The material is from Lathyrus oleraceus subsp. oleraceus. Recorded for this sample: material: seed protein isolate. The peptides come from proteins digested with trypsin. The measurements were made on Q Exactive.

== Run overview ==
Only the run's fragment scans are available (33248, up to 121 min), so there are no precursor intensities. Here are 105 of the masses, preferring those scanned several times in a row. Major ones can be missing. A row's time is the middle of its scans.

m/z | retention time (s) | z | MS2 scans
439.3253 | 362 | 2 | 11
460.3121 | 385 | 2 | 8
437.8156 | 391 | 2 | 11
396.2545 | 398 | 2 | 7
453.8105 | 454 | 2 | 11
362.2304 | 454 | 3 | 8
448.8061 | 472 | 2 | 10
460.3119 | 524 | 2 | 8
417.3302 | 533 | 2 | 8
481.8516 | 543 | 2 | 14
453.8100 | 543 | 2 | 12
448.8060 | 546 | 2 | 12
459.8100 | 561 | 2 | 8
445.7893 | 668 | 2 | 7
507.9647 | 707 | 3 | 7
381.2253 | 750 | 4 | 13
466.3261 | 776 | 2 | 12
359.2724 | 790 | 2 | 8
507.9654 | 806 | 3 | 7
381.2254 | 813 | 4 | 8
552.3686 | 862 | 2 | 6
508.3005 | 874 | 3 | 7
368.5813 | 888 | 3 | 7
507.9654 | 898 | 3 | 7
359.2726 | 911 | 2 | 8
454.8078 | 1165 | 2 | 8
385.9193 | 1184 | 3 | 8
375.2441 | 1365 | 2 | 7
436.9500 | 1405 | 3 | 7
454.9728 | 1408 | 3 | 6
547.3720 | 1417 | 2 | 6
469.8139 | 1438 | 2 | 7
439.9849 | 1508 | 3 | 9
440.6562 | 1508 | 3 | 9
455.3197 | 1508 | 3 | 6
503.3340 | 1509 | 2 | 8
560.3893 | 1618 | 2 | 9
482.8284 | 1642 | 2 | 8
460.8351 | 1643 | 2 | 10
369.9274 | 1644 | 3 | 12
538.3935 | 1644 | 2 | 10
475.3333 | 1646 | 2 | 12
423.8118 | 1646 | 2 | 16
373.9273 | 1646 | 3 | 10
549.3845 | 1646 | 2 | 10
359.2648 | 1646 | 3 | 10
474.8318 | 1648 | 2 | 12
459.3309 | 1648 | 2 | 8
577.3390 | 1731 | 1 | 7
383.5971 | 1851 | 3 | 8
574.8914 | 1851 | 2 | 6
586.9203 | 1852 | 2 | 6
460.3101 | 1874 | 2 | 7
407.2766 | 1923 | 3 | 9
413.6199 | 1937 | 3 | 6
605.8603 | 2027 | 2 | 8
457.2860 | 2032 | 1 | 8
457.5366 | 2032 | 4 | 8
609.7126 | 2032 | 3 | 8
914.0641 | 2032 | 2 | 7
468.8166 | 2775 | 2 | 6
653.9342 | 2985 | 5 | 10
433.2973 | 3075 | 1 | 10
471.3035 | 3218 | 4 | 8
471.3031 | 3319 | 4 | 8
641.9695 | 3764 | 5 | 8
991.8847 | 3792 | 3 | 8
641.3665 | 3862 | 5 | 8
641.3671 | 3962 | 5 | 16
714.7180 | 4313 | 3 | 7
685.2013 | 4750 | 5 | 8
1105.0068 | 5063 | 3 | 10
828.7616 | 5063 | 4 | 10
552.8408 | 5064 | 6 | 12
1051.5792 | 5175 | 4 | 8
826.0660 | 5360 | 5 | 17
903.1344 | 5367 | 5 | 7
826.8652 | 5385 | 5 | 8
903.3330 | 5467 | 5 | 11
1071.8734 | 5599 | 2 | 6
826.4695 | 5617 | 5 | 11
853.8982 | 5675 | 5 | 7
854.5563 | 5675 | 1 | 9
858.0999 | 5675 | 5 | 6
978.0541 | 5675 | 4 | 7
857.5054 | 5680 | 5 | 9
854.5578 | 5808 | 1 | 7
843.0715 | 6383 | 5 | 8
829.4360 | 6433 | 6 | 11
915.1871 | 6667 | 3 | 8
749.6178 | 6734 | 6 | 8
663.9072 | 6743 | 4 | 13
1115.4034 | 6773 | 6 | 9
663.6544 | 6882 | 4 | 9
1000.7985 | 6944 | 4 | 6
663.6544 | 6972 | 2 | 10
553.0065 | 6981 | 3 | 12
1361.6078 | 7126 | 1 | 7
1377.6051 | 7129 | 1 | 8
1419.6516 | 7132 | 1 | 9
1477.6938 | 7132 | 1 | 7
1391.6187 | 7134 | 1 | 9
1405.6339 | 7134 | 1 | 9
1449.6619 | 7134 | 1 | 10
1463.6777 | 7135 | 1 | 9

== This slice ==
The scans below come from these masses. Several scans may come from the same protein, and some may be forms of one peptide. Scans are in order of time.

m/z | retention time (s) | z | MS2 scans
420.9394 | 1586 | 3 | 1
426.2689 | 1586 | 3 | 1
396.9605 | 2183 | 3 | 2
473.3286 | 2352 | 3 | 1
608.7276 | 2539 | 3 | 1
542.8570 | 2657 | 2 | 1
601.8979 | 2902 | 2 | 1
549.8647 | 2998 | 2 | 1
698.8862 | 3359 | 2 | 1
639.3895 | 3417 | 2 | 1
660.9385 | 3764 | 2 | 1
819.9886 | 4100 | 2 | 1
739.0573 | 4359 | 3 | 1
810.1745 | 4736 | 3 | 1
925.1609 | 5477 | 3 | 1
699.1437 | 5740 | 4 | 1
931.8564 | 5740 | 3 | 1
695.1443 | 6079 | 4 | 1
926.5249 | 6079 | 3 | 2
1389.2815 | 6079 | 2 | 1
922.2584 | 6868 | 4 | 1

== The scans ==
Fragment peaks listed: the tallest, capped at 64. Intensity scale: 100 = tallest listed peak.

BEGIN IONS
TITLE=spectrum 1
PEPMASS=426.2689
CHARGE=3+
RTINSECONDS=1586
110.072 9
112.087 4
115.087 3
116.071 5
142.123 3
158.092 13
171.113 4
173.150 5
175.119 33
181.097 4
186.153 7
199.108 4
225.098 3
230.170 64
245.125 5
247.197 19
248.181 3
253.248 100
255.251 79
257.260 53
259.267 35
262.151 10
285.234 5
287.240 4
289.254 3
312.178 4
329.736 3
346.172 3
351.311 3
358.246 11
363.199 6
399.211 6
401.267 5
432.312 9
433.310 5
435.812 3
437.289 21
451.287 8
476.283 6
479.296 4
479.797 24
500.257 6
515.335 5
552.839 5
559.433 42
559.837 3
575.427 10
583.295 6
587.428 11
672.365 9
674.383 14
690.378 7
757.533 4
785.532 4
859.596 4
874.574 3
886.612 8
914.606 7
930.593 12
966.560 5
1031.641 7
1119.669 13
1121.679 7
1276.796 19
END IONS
Hits:
1. (tmt)-K(tmt)P(ox)TITSR (moderate)
Interpreted peaks:
mz,ion
175.119,y1 +R
262.151,y2 +S
363.199,y3 +T
476.283,y4 +I
690.378,y6 +P(ox)T
587.428,b1 +(tmt)-K(tmt)
401.267,b3^2 +P(ox)T
914.606,b4 +I
158.092,y1-NH3
245.125,y2-NH3
346.172,y3-NH3
672.365,y6-H2O
559.433,a1
886.612,a4
1276.796,precursor
112.087,imm. R-NH3
230.170,whole tag

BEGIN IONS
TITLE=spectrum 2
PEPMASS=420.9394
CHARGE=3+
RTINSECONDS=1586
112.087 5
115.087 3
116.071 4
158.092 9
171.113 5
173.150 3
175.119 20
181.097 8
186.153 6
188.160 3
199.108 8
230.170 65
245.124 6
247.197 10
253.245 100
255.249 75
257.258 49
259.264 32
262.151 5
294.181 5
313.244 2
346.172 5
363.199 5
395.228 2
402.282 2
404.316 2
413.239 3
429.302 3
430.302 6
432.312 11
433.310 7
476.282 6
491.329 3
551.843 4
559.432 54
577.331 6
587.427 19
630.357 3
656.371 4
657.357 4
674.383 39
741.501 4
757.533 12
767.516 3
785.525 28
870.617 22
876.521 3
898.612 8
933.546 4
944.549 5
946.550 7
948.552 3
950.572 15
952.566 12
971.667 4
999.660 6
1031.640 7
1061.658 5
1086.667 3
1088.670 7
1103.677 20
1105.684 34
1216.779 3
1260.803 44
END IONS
Hits:
1. (tmt)-K(tmt)PTITSR (very high)
Interpreted peaks:
mz,ion
175.119,y1 +R
262.151,y2 +S
363.199,y3 +T
476.282,y4 +I
577.331,y5 +T
674.383,y6 +P
587.427,b1 +(tmt)-K(tmt)
785.525,b3 +PT
898.612,b4 +I
999.660,b5 +T
158.092,y1-NH3
245.124,y2-NH3
346.172,y3-NH3
656.371,y6-H2O
657.357,y6-NH3
767.516,b3-H2O
491.329,b5-H2O^2
559.432,a1
757.533,a3
870.617,a4
971.667,a5
1260.803,precursor
413.239,internal-PTIT
112.087,imm. R-NH3
230.170,whole tag

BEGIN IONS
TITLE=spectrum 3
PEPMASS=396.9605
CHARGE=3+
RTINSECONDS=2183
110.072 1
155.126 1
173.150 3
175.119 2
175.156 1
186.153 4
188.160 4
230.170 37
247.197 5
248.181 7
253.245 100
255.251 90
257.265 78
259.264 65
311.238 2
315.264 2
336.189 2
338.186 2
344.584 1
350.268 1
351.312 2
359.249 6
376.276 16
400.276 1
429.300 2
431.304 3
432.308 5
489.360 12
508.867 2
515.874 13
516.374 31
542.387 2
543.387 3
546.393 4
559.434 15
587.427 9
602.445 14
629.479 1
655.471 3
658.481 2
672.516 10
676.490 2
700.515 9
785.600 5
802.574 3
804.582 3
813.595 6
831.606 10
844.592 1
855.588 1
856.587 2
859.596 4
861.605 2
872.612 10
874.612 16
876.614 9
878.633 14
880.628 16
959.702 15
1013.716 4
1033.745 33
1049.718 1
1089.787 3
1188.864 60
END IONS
Hits: unassigned

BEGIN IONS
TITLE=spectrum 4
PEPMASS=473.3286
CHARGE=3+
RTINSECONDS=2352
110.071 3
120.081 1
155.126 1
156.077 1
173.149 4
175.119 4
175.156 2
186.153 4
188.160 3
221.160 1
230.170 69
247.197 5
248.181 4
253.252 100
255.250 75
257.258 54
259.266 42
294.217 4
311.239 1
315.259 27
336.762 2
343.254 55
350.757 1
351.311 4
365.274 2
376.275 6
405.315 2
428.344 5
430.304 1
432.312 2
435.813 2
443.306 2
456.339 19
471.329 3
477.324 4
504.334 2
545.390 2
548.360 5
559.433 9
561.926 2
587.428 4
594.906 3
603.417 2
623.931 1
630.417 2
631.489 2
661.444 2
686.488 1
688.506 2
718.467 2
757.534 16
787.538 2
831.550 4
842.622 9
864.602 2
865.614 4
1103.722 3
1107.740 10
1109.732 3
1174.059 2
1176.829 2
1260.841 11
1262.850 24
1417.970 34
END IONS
Hits:
1. (tmt)-K(tmt)LGIATK(tmt) (high)
Interpreted peaks:
mz,ion
376.275,y1 +K(tmt)
477.324,y2 +T
548.360,y3 +A
661.444,y4 +I
718.467,y5 +G
831.550,y6 +L
587.428,b1 +(tmt)-K(tmt)
294.217,b1^2
350.757,b2^2 +L
757.534,b3 +G
435.813,b4^2 +I
471.329,b5^2 +A
559.433,a1
1417.970,precursor
230.170,whole tag

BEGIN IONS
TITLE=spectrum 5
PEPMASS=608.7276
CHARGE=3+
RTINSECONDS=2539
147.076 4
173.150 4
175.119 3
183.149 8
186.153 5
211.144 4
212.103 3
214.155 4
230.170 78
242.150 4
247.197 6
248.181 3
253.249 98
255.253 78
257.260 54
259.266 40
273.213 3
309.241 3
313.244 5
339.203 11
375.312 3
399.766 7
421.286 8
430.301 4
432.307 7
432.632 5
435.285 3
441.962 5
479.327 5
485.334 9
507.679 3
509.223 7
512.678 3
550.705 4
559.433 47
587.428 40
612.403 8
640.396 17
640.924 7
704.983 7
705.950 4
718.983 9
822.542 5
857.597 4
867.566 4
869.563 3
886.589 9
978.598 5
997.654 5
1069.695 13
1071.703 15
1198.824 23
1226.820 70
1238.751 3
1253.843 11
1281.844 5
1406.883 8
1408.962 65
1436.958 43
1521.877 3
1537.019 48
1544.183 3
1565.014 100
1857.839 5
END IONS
Hits:
1. (tmt)-K(tmt)PNAK(tmt)PIQIAG (very high)
Interpreted peaks:
mz,ion
147.076,y2 +AG
587.428,b1 +(tmt)-K(tmt)
399.766,b3^2 +PN
869.563,b4 +A
435.285,b4^2
1226.820,b5 +K(tmt)
1436.958,b7 +PI
718.983,b7^2
1565.014,b8 +Q
242.150,y3-H2O
559.433,a1
1198.824,a5
1408.962,a7
1537.019,a8
339.203,internal-PIQ
640.396,internal-PNAK(tmt)
230.170,whole tag

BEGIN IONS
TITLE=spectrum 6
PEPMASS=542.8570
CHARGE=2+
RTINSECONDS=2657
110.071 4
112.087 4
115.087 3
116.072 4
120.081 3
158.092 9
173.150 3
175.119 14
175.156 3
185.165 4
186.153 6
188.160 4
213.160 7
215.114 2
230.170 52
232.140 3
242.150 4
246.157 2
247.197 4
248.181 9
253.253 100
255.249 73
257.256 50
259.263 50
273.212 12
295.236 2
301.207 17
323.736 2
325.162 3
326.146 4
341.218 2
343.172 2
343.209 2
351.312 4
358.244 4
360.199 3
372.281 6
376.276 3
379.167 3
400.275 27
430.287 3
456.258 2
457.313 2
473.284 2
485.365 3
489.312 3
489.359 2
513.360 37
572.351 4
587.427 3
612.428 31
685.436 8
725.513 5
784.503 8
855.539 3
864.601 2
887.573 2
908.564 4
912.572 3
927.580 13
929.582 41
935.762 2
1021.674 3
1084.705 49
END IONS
Hits:
1. (tmt)-AVIVLQGR (very high)
Interpreted peaks:
mz,ion
175.119,y1 +R
232.140,y2 +G
360.199,y3 +Q
473.284,y4 +L
572.351,y5 +V
685.436,y6 +I
784.503,y7 +V
301.207,b1 +(tmt)-A
400.275,b2 +V
513.360,b3 +I
612.428,b4 +V
725.513,b5 +L
158.092,y1-NH3
215.114,y2-NH3
343.172,y3-NH3
456.258,y4-NH3
273.212,a1
372.281,a2
485.365,a3
1084.705,precursor
341.218,internal-VLQ
112.087,imm. R-NH3
230.170,whole tag

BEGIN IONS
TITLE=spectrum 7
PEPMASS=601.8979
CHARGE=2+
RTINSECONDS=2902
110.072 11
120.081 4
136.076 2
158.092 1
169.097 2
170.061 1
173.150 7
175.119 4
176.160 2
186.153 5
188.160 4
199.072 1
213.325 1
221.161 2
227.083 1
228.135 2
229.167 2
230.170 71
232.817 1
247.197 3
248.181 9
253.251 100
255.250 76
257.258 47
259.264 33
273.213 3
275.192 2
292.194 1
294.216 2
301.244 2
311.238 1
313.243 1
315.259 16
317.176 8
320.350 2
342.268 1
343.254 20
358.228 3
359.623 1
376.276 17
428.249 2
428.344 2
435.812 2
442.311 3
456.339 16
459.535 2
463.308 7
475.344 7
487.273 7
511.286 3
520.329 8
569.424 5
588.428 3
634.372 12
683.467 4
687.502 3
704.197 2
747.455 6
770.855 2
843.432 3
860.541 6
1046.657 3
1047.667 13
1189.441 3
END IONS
Hits:
1. (tmt)-ILLNGSK(tmt) (high)
Interpreted peaks:
mz,ion
376.276,y1 +K(tmt)
463.308,y2 +S
520.329,y3 +G
634.372,y4 +N
747.455,y5 +L
860.541,y6 +L
343.254,b1 +(tmt)-I
456.339,b2 +L
569.424,b3 +L
683.467,b4 +N
315.259,a1
428.344,a2
230.170,whole tag

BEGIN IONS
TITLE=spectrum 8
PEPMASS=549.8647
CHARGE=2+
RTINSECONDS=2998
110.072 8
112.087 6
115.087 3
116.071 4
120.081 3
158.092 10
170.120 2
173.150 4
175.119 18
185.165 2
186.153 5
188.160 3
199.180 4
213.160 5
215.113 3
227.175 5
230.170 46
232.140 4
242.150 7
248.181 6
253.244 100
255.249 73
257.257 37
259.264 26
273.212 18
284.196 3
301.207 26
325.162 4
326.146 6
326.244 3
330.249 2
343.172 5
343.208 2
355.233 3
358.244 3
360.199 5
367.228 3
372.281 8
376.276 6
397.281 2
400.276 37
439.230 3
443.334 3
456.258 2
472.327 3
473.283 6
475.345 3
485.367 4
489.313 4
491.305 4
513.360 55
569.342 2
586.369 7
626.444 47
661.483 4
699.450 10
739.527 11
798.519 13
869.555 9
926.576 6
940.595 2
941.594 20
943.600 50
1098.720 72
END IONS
Hits:
1. (tmt)-AVILLQGR (very high)
Interpreted peaks:
mz,ion
175.119,y1 +R
232.140,y2 +G
360.199,y3 +Q
473.283,y4 +L
586.369,y5 +L
699.450,y6 +I
798.519,y7 +V
301.207,b1 +(tmt)-A
400.276,b2 +V
513.360,b3 +I
626.444,b4 +L
739.527,b5 +L
158.092,y1-NH3
215.113,y2-NH3
343.172,y3-NH3
456.258,y4-NH3
569.342,y5-NH3
273.212,a1
372.281,a2
485.367,a3
1098.720,precursor
326.244,internal-VIL
355.233,internal-LLQ
112.087,imm. R-NH3
230.170,whole tag

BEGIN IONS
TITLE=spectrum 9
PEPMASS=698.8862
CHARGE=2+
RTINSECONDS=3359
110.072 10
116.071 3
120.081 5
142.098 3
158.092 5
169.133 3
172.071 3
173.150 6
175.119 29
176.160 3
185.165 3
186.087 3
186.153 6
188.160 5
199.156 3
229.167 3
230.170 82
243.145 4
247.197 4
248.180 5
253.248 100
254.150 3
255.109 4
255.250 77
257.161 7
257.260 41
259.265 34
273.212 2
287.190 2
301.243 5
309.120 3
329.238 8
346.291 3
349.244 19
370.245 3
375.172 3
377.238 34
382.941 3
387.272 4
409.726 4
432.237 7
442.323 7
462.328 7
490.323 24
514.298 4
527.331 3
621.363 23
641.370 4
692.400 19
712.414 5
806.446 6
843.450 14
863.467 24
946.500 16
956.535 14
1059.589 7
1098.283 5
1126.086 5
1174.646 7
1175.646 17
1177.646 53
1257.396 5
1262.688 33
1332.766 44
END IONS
Hits:
1. (tmt)-FIMANGM(ox)LVR (very high)
Interpreted peaks:
mz,ion
175.119,y1 +R
387.272,y3 +LV
377.238,b1 +(tmt)-F
490.323,b2 +I
621.363,b3 +M
692.400,b4 +A
806.446,b5 +N
863.467,b6 +G
158.092,y1-NH3
257.161,y2-NH3
370.245,y3-NH3
527.331,y5-CH4SO
641.370,y6-CH4SO
712.414,y7-CH4SO
843.450,y8-CH4SO
956.535,y9-CH4SO
946.500,b7-CH4SO
1059.589,b8-CH4SO
349.244,a1
462.328,a2
120.081,imm. F
230.170,whole tag

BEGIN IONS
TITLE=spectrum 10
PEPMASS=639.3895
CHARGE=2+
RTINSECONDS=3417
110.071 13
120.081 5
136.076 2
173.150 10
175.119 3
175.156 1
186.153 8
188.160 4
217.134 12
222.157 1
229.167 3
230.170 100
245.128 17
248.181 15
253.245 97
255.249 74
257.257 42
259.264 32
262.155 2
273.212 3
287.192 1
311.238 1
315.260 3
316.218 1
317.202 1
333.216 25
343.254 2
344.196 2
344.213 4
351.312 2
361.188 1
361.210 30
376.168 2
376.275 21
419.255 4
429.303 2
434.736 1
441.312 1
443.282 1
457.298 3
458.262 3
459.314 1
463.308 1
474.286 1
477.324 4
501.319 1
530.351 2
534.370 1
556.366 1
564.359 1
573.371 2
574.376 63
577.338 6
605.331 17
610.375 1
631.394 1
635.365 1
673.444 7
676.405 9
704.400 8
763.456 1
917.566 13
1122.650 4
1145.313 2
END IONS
Hits:
1. (tmt)-MPFVPTK(tmt) (very high)
Interpreted peaks:
mz,ion
376.275,y1 +K(tmt)
477.324,y2 +T
574.376,y3 +P
673.444,y4 +V
917.566,y6 +PF
361.210,b1 +(tmt)-M
458.262,b2 +P
605.331,b3 +F
704.400,b4 +V
459.314,y2-H2O
556.366,y3-H2O
333.216,a1
577.338,a3
676.405,a4
344.196,internal-PFV
120.081,imm. F
230.170,whole tag

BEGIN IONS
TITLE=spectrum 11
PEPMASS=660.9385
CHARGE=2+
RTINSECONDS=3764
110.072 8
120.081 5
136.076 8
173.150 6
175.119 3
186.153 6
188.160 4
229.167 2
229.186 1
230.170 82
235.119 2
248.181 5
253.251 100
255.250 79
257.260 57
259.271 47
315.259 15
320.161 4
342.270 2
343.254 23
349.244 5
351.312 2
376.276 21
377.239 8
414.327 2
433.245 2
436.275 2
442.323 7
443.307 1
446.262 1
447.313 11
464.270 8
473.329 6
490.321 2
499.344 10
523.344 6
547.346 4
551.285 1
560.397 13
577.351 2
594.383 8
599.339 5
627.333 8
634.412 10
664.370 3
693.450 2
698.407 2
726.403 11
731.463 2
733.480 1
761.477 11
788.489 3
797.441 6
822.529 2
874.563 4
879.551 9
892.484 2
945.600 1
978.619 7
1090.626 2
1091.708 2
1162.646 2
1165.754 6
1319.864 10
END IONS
Hits:
1. (tmt)-IVGYVLAK(tmt) (very high)
Interpreted peaks:
mz,ion
376.276,y1 +K(tmt)
447.313,y2 +A
560.397,y3 +L
822.529,y5 +YV
879.551,y6 +G
978.619,y7 +V
343.254,b1 +(tmt)-I
442.323,b2 +V
499.344,b3 +G
761.477,b5 +YV
874.563,b6 +L
945.600,b7 +A
315.259,a1
414.327,a2
733.480,a5
320.161,internal-VGY
433.245,internal-GYVL
136.076,imm. Y
230.170,whole tag
Likely co-fragmented peptide: (tmt)-FSYVAFK(tmt) [z=2] - b2 464.270, y2 523.344, y3 594.383, b3 627.333, y4 693.450, b4 726.403, b5 797.441

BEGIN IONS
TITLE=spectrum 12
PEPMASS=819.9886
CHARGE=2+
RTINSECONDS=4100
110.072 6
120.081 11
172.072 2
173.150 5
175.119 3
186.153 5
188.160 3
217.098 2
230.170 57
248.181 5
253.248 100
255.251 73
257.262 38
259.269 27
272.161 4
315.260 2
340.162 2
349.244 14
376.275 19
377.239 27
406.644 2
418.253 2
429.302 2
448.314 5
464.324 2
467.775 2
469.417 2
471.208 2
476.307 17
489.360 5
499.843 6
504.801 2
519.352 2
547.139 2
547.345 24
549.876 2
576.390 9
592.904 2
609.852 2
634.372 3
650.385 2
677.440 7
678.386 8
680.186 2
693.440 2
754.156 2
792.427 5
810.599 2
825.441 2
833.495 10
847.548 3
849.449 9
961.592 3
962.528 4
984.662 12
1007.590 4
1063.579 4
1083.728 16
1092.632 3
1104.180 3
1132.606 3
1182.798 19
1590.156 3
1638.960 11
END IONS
Hits:
1. (tmt)-FVAMNGLTSLK(tmt) (very high)
Interpreted peaks:
mz,ion
376.275,y1 +K(tmt)
489.360,y2 +L
576.390,y3 +S
677.440,y4 +T
847.548,y6 +GL
961.592,y7 +N
1092.632,y8 +M
377.239,b1 +(tmt)-F
476.307,b2 +V
547.345,b3 +A
678.386,b4 +M
792.427,b5 +N
849.449,b6 +G
962.528,b7 +L
1063.579,b8 +T
1132.606,b9-H2O
349.244,a1
448.314,a2
519.352,a3
650.385,a4
1638.960,precursor
272.161,internal-GLT
120.081,imm. F
230.170,whole tag

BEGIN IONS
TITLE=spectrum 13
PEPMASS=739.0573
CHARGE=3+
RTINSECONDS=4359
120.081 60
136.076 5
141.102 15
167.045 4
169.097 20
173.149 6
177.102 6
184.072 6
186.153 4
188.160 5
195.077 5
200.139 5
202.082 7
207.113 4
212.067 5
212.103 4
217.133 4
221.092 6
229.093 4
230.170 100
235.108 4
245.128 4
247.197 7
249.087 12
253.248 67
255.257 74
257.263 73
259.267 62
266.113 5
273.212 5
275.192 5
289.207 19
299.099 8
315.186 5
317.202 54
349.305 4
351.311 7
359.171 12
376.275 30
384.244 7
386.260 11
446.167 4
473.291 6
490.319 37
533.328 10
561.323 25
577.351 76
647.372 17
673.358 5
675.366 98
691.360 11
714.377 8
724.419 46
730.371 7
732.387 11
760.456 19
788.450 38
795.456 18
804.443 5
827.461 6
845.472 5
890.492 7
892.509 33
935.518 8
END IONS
Hits: unidentified

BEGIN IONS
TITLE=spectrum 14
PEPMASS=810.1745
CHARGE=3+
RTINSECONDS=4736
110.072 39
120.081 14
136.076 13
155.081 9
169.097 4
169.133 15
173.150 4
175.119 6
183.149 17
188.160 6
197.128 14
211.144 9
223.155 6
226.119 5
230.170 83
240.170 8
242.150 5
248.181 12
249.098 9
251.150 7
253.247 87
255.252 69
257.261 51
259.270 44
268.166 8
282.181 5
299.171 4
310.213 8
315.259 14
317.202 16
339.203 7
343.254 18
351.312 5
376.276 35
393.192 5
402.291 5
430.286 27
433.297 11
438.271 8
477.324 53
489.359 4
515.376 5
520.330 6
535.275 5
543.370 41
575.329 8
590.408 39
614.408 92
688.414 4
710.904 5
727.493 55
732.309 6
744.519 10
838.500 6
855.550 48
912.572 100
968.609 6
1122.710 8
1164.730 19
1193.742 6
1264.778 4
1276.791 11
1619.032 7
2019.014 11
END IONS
Hits:
1. (tmt)-SLLALQGPLAAPVLQHLTK(tmt) (very high)
Interpreted peaks:
mz,ion
376.276,y1 +K(tmt)
477.324,y2 +T
590.408,y3 +L
968.609,y6 +LQH
1164.730,y8 +PV
317.202,b1 +(tmt)-S
430.286,b2 +L
543.370,b3 +L
614.408,b4 +A
727.493,b5 +L
855.550,b6 +Q
912.572,b7 +G
1122.710,b9 +PL
1193.742,b10 +A
1264.778,b11 +A
838.500,y5-NH3
402.291,a2
515.376,a3
155.081,internal-GP
169.097,internal-AP
169.133,internal-PV-CO
183.149,internal-PL-CO
197.128,internal-PV
211.144,internal-PL
223.155,internal-HL-CO
242.150,internal-LQ
251.150,internal-HL
268.166,internal-GPL
282.181,internal-PLA
299.171,internal-LQG
310.213,internal-PVL
339.203,internal-GPLA
438.271,internal-PVLQ
575.329,internal-PVLQH
688.414,internal-PVLQHL
110.072,imm. H
230.170,whole tag

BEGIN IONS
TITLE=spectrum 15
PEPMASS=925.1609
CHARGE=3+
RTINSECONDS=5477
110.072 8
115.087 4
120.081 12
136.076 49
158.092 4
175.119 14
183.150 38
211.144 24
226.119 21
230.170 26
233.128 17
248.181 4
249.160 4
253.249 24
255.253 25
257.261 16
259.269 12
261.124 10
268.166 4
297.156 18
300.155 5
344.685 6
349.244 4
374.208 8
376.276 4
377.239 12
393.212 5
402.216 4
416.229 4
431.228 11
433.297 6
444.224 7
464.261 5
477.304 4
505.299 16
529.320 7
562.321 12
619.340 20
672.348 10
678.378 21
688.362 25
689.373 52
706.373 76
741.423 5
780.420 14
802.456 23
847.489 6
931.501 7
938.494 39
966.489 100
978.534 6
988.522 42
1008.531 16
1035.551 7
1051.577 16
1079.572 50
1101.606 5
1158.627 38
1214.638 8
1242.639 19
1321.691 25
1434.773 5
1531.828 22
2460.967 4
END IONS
Hits:
1. (tmt)-FQGGSPYIYPLYGLGELPQAFAR (very high)
Interpreted peaks:
mz,ion
175.119,y1 +R
464.261,y4 +AFA
689.373,y6 +PQ
802.456,y7 +L
931.501,y8 +E
988.522,y9 +G
1101.606,y10 +L
1158.627,y11 +G
1321.691,y12 +Y
1434.773,y13 +L
1531.828,y14 +P
377.239,b1 +(tmt)-F
505.299,b2 +Q
562.321,b3 +G
619.340,b4 +G
706.373,b5 +S
966.489,b7 +PY
1079.572,b8 +I
1242.639,b9 +Y
158.092,y1-NH3
672.348,y6-NH3
688.362,b5-H2O
349.244,a1
477.304,a2
678.378,a5
938.494,a7
1051.577,a8
1214.638,a9
183.150,internal-PL-CO
211.144,internal-PL
226.119,internal-PQ
233.128,internal-PY-CO
261.124,internal-PY
297.156,internal-PQA
300.155,internal-LGE
374.208,internal-PYI
431.228,internal-PLYG
444.224,internal-PQAF
120.081,imm. F
136.076,imm. Y
230.170,whole tag

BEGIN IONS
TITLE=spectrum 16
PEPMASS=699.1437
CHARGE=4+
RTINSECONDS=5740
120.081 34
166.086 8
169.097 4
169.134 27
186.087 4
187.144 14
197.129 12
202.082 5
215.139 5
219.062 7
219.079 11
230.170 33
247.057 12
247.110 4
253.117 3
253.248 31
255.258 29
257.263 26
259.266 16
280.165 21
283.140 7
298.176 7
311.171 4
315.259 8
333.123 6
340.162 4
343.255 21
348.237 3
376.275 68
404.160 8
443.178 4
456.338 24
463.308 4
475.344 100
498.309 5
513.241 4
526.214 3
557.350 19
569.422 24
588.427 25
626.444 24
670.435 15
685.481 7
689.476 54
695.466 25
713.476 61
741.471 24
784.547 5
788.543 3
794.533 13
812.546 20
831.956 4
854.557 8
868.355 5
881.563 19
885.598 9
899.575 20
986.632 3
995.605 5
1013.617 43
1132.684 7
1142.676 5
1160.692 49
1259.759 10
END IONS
Hits:
1. [+229.1629]-ILLGSVSNFVM[+15.9949]ANAPC[+45.9877]PVTIVK[+229.1629] (high)
Interpreted peaks:
mz,ion
376.275,y1 +K[+229.1629]
475.344,y2 +V
588.427,y3 +I
689.476,y4 +T
788.543,y5 +V
885.598,y6 +P
343.255,b1 +[+229.1629]-I
456.338,b2 +L
569.422,b3 +L
626.444,b4 +G
713.476,b5 +S
812.546,b6 +V
899.575,b7 +S
1013.617,b8 +N
1160.692,b9 +F
1259.759,b10 +V
695.466,b5-H2O
794.533,b6-H2O
881.563,b7-H2O
995.605,b8-H2O
1142.676,b9-H2O
315.259,a1
685.481,a5
784.547,a6
169.097,internal-AP
169.134,internal-PV-CO
186.087,internal-AN
187.144,internal-TI-CO
197.129,internal-PV
202.082,internal-SN
215.139,internal-TI
219.062,internal-PC[+45.9877]-CO
219.079,internal-M[+15.9949]A
247.057,internal-PC[+45.9877]
247.110,internal-VM[+15.9949]
280.165,internal-PVT-H2O
283.140,internal-NAP
298.176,internal-PVT
333.123,internal-M[+15.9949]AN
404.160,internal-M[+15.9949]ANA
443.178,internal-PC[+45.9877]PV
120.081,imm. F
230.170,whole tag

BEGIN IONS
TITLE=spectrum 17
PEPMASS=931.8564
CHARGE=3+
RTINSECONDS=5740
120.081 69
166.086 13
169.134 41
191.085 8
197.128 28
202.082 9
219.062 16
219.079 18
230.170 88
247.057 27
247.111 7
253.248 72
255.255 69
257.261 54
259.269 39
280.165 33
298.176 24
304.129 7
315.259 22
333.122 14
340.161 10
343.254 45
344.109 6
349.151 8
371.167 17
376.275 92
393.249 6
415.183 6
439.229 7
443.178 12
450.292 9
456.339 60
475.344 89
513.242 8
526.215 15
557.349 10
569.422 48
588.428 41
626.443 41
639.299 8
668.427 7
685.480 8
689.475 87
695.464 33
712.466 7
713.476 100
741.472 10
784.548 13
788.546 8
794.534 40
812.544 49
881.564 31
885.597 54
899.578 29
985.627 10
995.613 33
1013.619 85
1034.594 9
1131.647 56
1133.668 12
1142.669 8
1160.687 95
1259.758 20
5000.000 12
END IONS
Same neutral mass as scan 16, at another charge and at about the same time. The peaks in common include that scan's b9, b10, y1, y2, y3, y4, y5 and y6.
Hits:
1. [+229.1629]-ILLGSVSNFVM[+15.9949]ANAPC[+45.9877]PVTIVK[+229.1629] (high)
Interpreted peaks:
mz,ion
376.275,y1 +K[+229.1629]
475.344,y2 +V
588.428,y3 +I
689.475,y4 +T
788.546,y5 +V
885.597,y6 +P
1034.594,y7 +C[+45.9877]
1131.647,y8 +P
343.254,b1 +[+229.1629]-I
456.339,b2 +L
569.422,b3 +L
626.443,b4 +G
713.476,b5 +S
812.544,b6 +V
899.578,b7 +S
1013.619,b8 +N
1160.687,b9 +F
1259.758,b10 +V
695.464,b5-H2O
794.534,b6-H2O
881.564,b7-H2O
995.613,b8-H2O
1142.669,b9-H2O
315.259,a1
685.480,a5
784.548,a6
985.627,a8
169.134,internal-PV-CO
191.085,internal-M[+15.9949]A-CO
197.128,internal-PV
202.082,internal-SN
219.062,internal-PC[+45.9877]-CO
219.079,internal-M[+15.9949]A
247.057,internal-PC[+45.9877]
247.111,internal-VM[+15.9949]
280.165,internal-PVT-H2O
298.176,internal-PVT
333.122,internal-M[+15.9949]AN
344.109,internal-PC[+45.9877]P
349.151,internal-SNF
443.178,internal-PC[+45.9877]PV
120.081,imm. F
230.170,whole tag

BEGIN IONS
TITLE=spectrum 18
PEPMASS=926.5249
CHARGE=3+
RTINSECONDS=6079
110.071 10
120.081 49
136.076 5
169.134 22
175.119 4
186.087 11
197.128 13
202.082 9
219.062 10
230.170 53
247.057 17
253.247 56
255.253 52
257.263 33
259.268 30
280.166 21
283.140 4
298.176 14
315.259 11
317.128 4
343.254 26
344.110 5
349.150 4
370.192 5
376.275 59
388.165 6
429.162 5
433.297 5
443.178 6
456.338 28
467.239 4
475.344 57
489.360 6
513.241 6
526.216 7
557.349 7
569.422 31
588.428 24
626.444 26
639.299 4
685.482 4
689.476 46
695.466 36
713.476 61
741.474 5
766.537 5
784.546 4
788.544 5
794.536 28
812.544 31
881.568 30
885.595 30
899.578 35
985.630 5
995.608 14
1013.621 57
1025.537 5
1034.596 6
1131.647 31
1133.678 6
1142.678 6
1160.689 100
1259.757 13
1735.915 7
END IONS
Relative to scan 16, the neutral mass is about 15.99 Da lighter. Recurring here: that scan's b9, b10, y1, y2, y3, y4, y5 and y6.
Hits:
1. [+229.1629]-ILLGSVSNFVMANAPC[+45.9877]PVTIVK[+229.1629] (high)
Interpreted peaks:
mz,ion
376.275,y1 +K[+229.1629]
475.344,y2 +V
588.428,y3 +I
689.476,y4 +T
788.544,y5 +V
885.595,y6 +P
1034.596,y7 +C[+45.9877]
1131.647,y8 +P
343.254,b1 +[+229.1629]-I
456.338,b2 +L
569.422,b3 +L
626.444,b4 +G
713.476,b5 +S
812.544,b6 +V
899.578,b7 +S
1013.621,b8 +N
1160.689,b9 +F
1259.757,b10 +V
695.466,b5-H2O
794.536,b6-H2O
881.568,b7-H2O
995.608,b8-H2O
1142.678,b9-H2O
315.259,a1
685.482,a5
784.546,a6
985.630,a8
169.134,internal-PV-CO
186.087,internal-AN
197.128,internal-PV
202.082,internal-SN
219.062,internal-PC[+45.9877]-CO
247.057,internal-PC[+45.9877]
280.166,internal-PVT-H2O
283.140,internal-NAP
298.176,internal-PVT
317.128,internal-MAN
344.110,internal-PC[+45.9877]P
349.150,internal-SNF
388.165,internal-MANA
443.178,internal-PC[+45.9877]PV
120.081,imm. F
230.170,whole tag

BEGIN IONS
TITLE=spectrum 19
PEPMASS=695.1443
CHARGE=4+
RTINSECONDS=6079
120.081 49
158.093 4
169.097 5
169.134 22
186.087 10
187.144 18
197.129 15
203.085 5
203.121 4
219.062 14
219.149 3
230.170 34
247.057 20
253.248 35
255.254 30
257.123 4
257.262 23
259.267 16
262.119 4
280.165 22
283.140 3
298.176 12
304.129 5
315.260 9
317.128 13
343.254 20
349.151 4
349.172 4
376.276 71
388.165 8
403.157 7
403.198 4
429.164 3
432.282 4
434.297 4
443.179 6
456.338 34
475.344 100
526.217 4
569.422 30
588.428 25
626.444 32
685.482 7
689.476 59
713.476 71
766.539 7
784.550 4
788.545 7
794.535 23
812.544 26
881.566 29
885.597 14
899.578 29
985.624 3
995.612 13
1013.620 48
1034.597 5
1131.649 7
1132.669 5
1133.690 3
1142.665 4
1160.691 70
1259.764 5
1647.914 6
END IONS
The same neutral mass as scan 18, in a different charge state and at about the same time. Shared peaks include that scan's y1, y2, y3, y4, y5, y6, y7 and y8.
Hits:
1. [+229.1629]-ILLGSVSNFVMANAPC[+45.9877]PVTIVK[+229.1629] (high)
Interpreted peaks:
mz,ion
376.276,y1 +K[+229.1629]
475.344,y2 +V
588.428,y3 +I
689.476,y4 +T
788.545,y5 +V
885.597,y6 +P
1034.597,y7 +C[+45.9877]
1131.649,y8 +P
343.254,b1 +[+229.1629]-I
456.338,b2 +L
569.422,b3 +L
626.444,b4 +G
713.476,b5 +S
812.544,b6 +V
899.578,b7 +S
1013.620,b8 +N
1160.691,b9 +F
1259.764,b10 +V
434.297,y6-H2O^2
794.535,b6-H2O
881.566,b7-H2O
995.612,b8-H2O
315.260,a1
685.482,a5
784.550,a6
985.624,a8
158.093,internal-AN-CO
169.097,internal-AP
169.134,internal-PV-CO
186.087,internal-AN
197.129,internal-PV
203.085,internal-MA
219.062,internal-PC[+45.9877]-CO
247.057,internal-PC[+45.9877]
257.123,internal-ANA
262.119,internal-NF
280.165,internal-PVT-H2O
283.140,internal-NAP
298.176,internal-PVT
317.128,internal-MAN
349.151,internal-SNF
388.165,internal-MANA
443.179,internal-PC[+45.9877]PV
120.081,imm. F
230.170,whole tag

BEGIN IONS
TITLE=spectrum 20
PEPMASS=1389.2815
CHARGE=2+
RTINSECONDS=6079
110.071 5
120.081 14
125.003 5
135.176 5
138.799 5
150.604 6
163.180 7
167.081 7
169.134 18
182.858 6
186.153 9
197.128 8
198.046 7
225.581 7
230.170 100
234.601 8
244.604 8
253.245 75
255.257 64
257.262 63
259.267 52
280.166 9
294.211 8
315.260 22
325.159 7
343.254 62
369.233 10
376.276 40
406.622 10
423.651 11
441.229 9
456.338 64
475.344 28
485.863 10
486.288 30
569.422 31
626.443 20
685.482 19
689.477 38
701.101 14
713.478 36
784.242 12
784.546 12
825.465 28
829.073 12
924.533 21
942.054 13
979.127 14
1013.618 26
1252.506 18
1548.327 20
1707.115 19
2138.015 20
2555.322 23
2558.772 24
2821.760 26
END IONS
Same neutral mass as scan 19, at another charge and at about the same time. Shared peaks include that scan's b2, b3, b4, b5, b8, y1, y2 and y4.
Hits:
1. [+229.1629]-ILLGSVSNFVMANAPC[+45.9877]PVTIVK[+229.1629] (high)
Interpreted peaks:
mz,ion
376.276,y1 +K[+229.1629]
475.344,y2 +V
689.477,y4 +TI
343.254,b1 +[+229.1629]-I
456.338,b2 +L
569.422,b3 +L
626.443,b4 +G
713.478,b5 +S
1013.618,b8 +VSN
315.260,a1
685.482,a5
120.081,imm. F
230.170,whole tag

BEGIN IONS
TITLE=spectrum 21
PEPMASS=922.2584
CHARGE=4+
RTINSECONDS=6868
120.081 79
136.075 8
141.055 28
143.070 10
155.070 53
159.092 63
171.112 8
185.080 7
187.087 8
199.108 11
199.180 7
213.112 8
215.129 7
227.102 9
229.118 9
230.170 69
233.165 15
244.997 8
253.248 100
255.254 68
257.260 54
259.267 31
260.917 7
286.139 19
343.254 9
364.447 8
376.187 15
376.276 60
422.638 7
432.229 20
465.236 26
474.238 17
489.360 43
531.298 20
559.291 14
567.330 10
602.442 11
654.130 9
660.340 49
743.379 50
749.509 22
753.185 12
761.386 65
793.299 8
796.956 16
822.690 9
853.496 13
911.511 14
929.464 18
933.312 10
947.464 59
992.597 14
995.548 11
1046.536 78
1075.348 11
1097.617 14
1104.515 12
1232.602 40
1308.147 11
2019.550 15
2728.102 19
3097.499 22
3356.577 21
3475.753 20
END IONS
Hits:
1. (tmt)-SDVETWVADFLLFLDLARPEFNEFLLK(tmt) (very high)
Interpreted peaks:
mz,ion
376.276,y1 +K(tmt)
489.360,y2 +L
602.442,y3 +L
749.509,y4 +F
992.597,y6 +NE
796.956,y11^2
853.496,y12^2 +L
1097.617,y16^2
432.229,b2 +(tmt)-SD
531.298,b3 +V
660.340,b4 +E
761.386,b5 +T
947.464,b6 +W
1046.536,b7 +V
1232.602,b9 +AD
743.379,b5-H2O
929.464,b6-H2O
171.112,internal-VA
199.108,internal-PE-CO
227.102,internal-PE
229.118,internal-VE
286.139,internal-VAD
376.187,internal-DFL
120.081,imm. F
159.092,imm. W
230.170,whole tag

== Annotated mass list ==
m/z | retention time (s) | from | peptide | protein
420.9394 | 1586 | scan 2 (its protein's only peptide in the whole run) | (tmt)-K(tmt)PTITSR | Histone H2B (A0A9D4WP72) (rests on one peptide)
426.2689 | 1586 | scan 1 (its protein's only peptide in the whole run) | (tmt)-K(tmt)P(ox)TITSR (uncertain) | Histone H2B (A0A9D4WP72), if the peptide is right (rests on one peptide)
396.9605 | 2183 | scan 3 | unassigned | -
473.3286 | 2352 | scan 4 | (tmt)-K(tmt)LGIATK(tmt) | N-alpha-acetyltransferase 10 (A0A9D4WXV9)
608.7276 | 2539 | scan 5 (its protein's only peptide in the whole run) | (tmt)-K(tmt)PNAK(tmt)PIQIAG | SHSP domain-containing protein (A0A9D4Y7Q9) (rests on one peptide)
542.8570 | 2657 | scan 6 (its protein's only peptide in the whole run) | (tmt)-AVIVLQGR | 60S ribosomal protein L27 (A0A9D5BME2) (rests on one peptide)
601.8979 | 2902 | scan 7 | (tmt)-ILLNGSK(tmt) | phenylalanine ammonia-lyase (A0A9D4W4V8)
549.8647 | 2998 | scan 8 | (tmt)-AVILLQGR | RPL27
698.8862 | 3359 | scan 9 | (tmt)-FIMANGM(ox)LVR | Guanosine nucleotide diphosphate dissociation inhibitor (A0A9D4VKR1)
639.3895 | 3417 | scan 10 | (tmt)-MPFVPTK(tmt) | GDCST
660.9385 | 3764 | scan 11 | (tmt)-IVGYVLAK(tmt) | N-alpha-acetyltransferase 10 (A0A9D4WXV9)
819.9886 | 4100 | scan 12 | (tmt)-FVAMNGLTSLK(tmt) | phenylalanine ammonia-lyase (A0A9D4W4V8)
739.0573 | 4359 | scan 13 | unassigned | -
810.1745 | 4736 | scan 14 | (tmt)-SLLALQGPLAAPVLQHLTK(tmt) | GDCST
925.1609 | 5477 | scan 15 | (tmt)-FQGGSPYIYPLYGLGELPQAFAR | Guanosine nucleotide diphosphate dissociation inhibitor (A0A9D4VKR1)
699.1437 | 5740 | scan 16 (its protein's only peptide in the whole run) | [+229.1629]-ILLGSVSNFVM[+15.9949]ANAPC[+45.9877]PVTIVK[+229.1629] | C2.6 (rests on one peptide)
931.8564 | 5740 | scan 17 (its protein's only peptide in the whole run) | [+229.1629]-ILLGSVSNFVM[+15.9949]ANAPC[+45.9877]PVTIVK[+229.1629] | C2.6 (rests on one peptide)
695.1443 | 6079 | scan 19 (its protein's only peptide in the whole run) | [+229.1629]-ILLGSVSNFVMANAPC[+45.9877]PVTIVK[+229.1629] | C2.6 (rests on one peptide)
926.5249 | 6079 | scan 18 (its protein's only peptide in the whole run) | [+229.1629]-ILLGSVSNFVMANAPC[+45.9877]PVTIVK[+229.1629] | C2.6 (rests on one peptide)
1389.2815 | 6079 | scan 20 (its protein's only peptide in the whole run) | [+229.1629]-ILLGSVSNFVMANAPC[+45.9877]PVTIVK[+229.1629] | C2.6 (rests on one peptide)
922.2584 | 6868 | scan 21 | (tmt)-SDVETWVADFLLFLDLARPEFNEFLLK(tmt) | phenylalanine ammonia-lyase (A0A9D4W4V8)

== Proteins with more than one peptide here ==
- Scans 4 and 11: 2 peptides of N-alpha-acetyltransferase 10 (KIW84_055886, A0A9D4WXV9). These scans cover residues 53-60 and 83-89 of its 186 residues.
- Scans 7, 12 and 21: 3 peptides of phenylalanine ammonia-lyase (KIW84_062289, A0A9D4W4V8). These scans cover residues 182-188, 388-414 and 510-520 of its 739 residues.
- Scans 9 and 15: 2 peptides of Guanosine nucleotide diphosphate dissociation inhibitor (KIW84_071644, A0A9D4VKR1). These scans cover residues 79-88 and 218-240 of its 444 residues.
- Scans 10 and 14: 2 peptides of Aminomethyltransferase, mitochondrial (GDCST, P49364). These scans cover residues 182-200 and 397-403 of its 408 residues.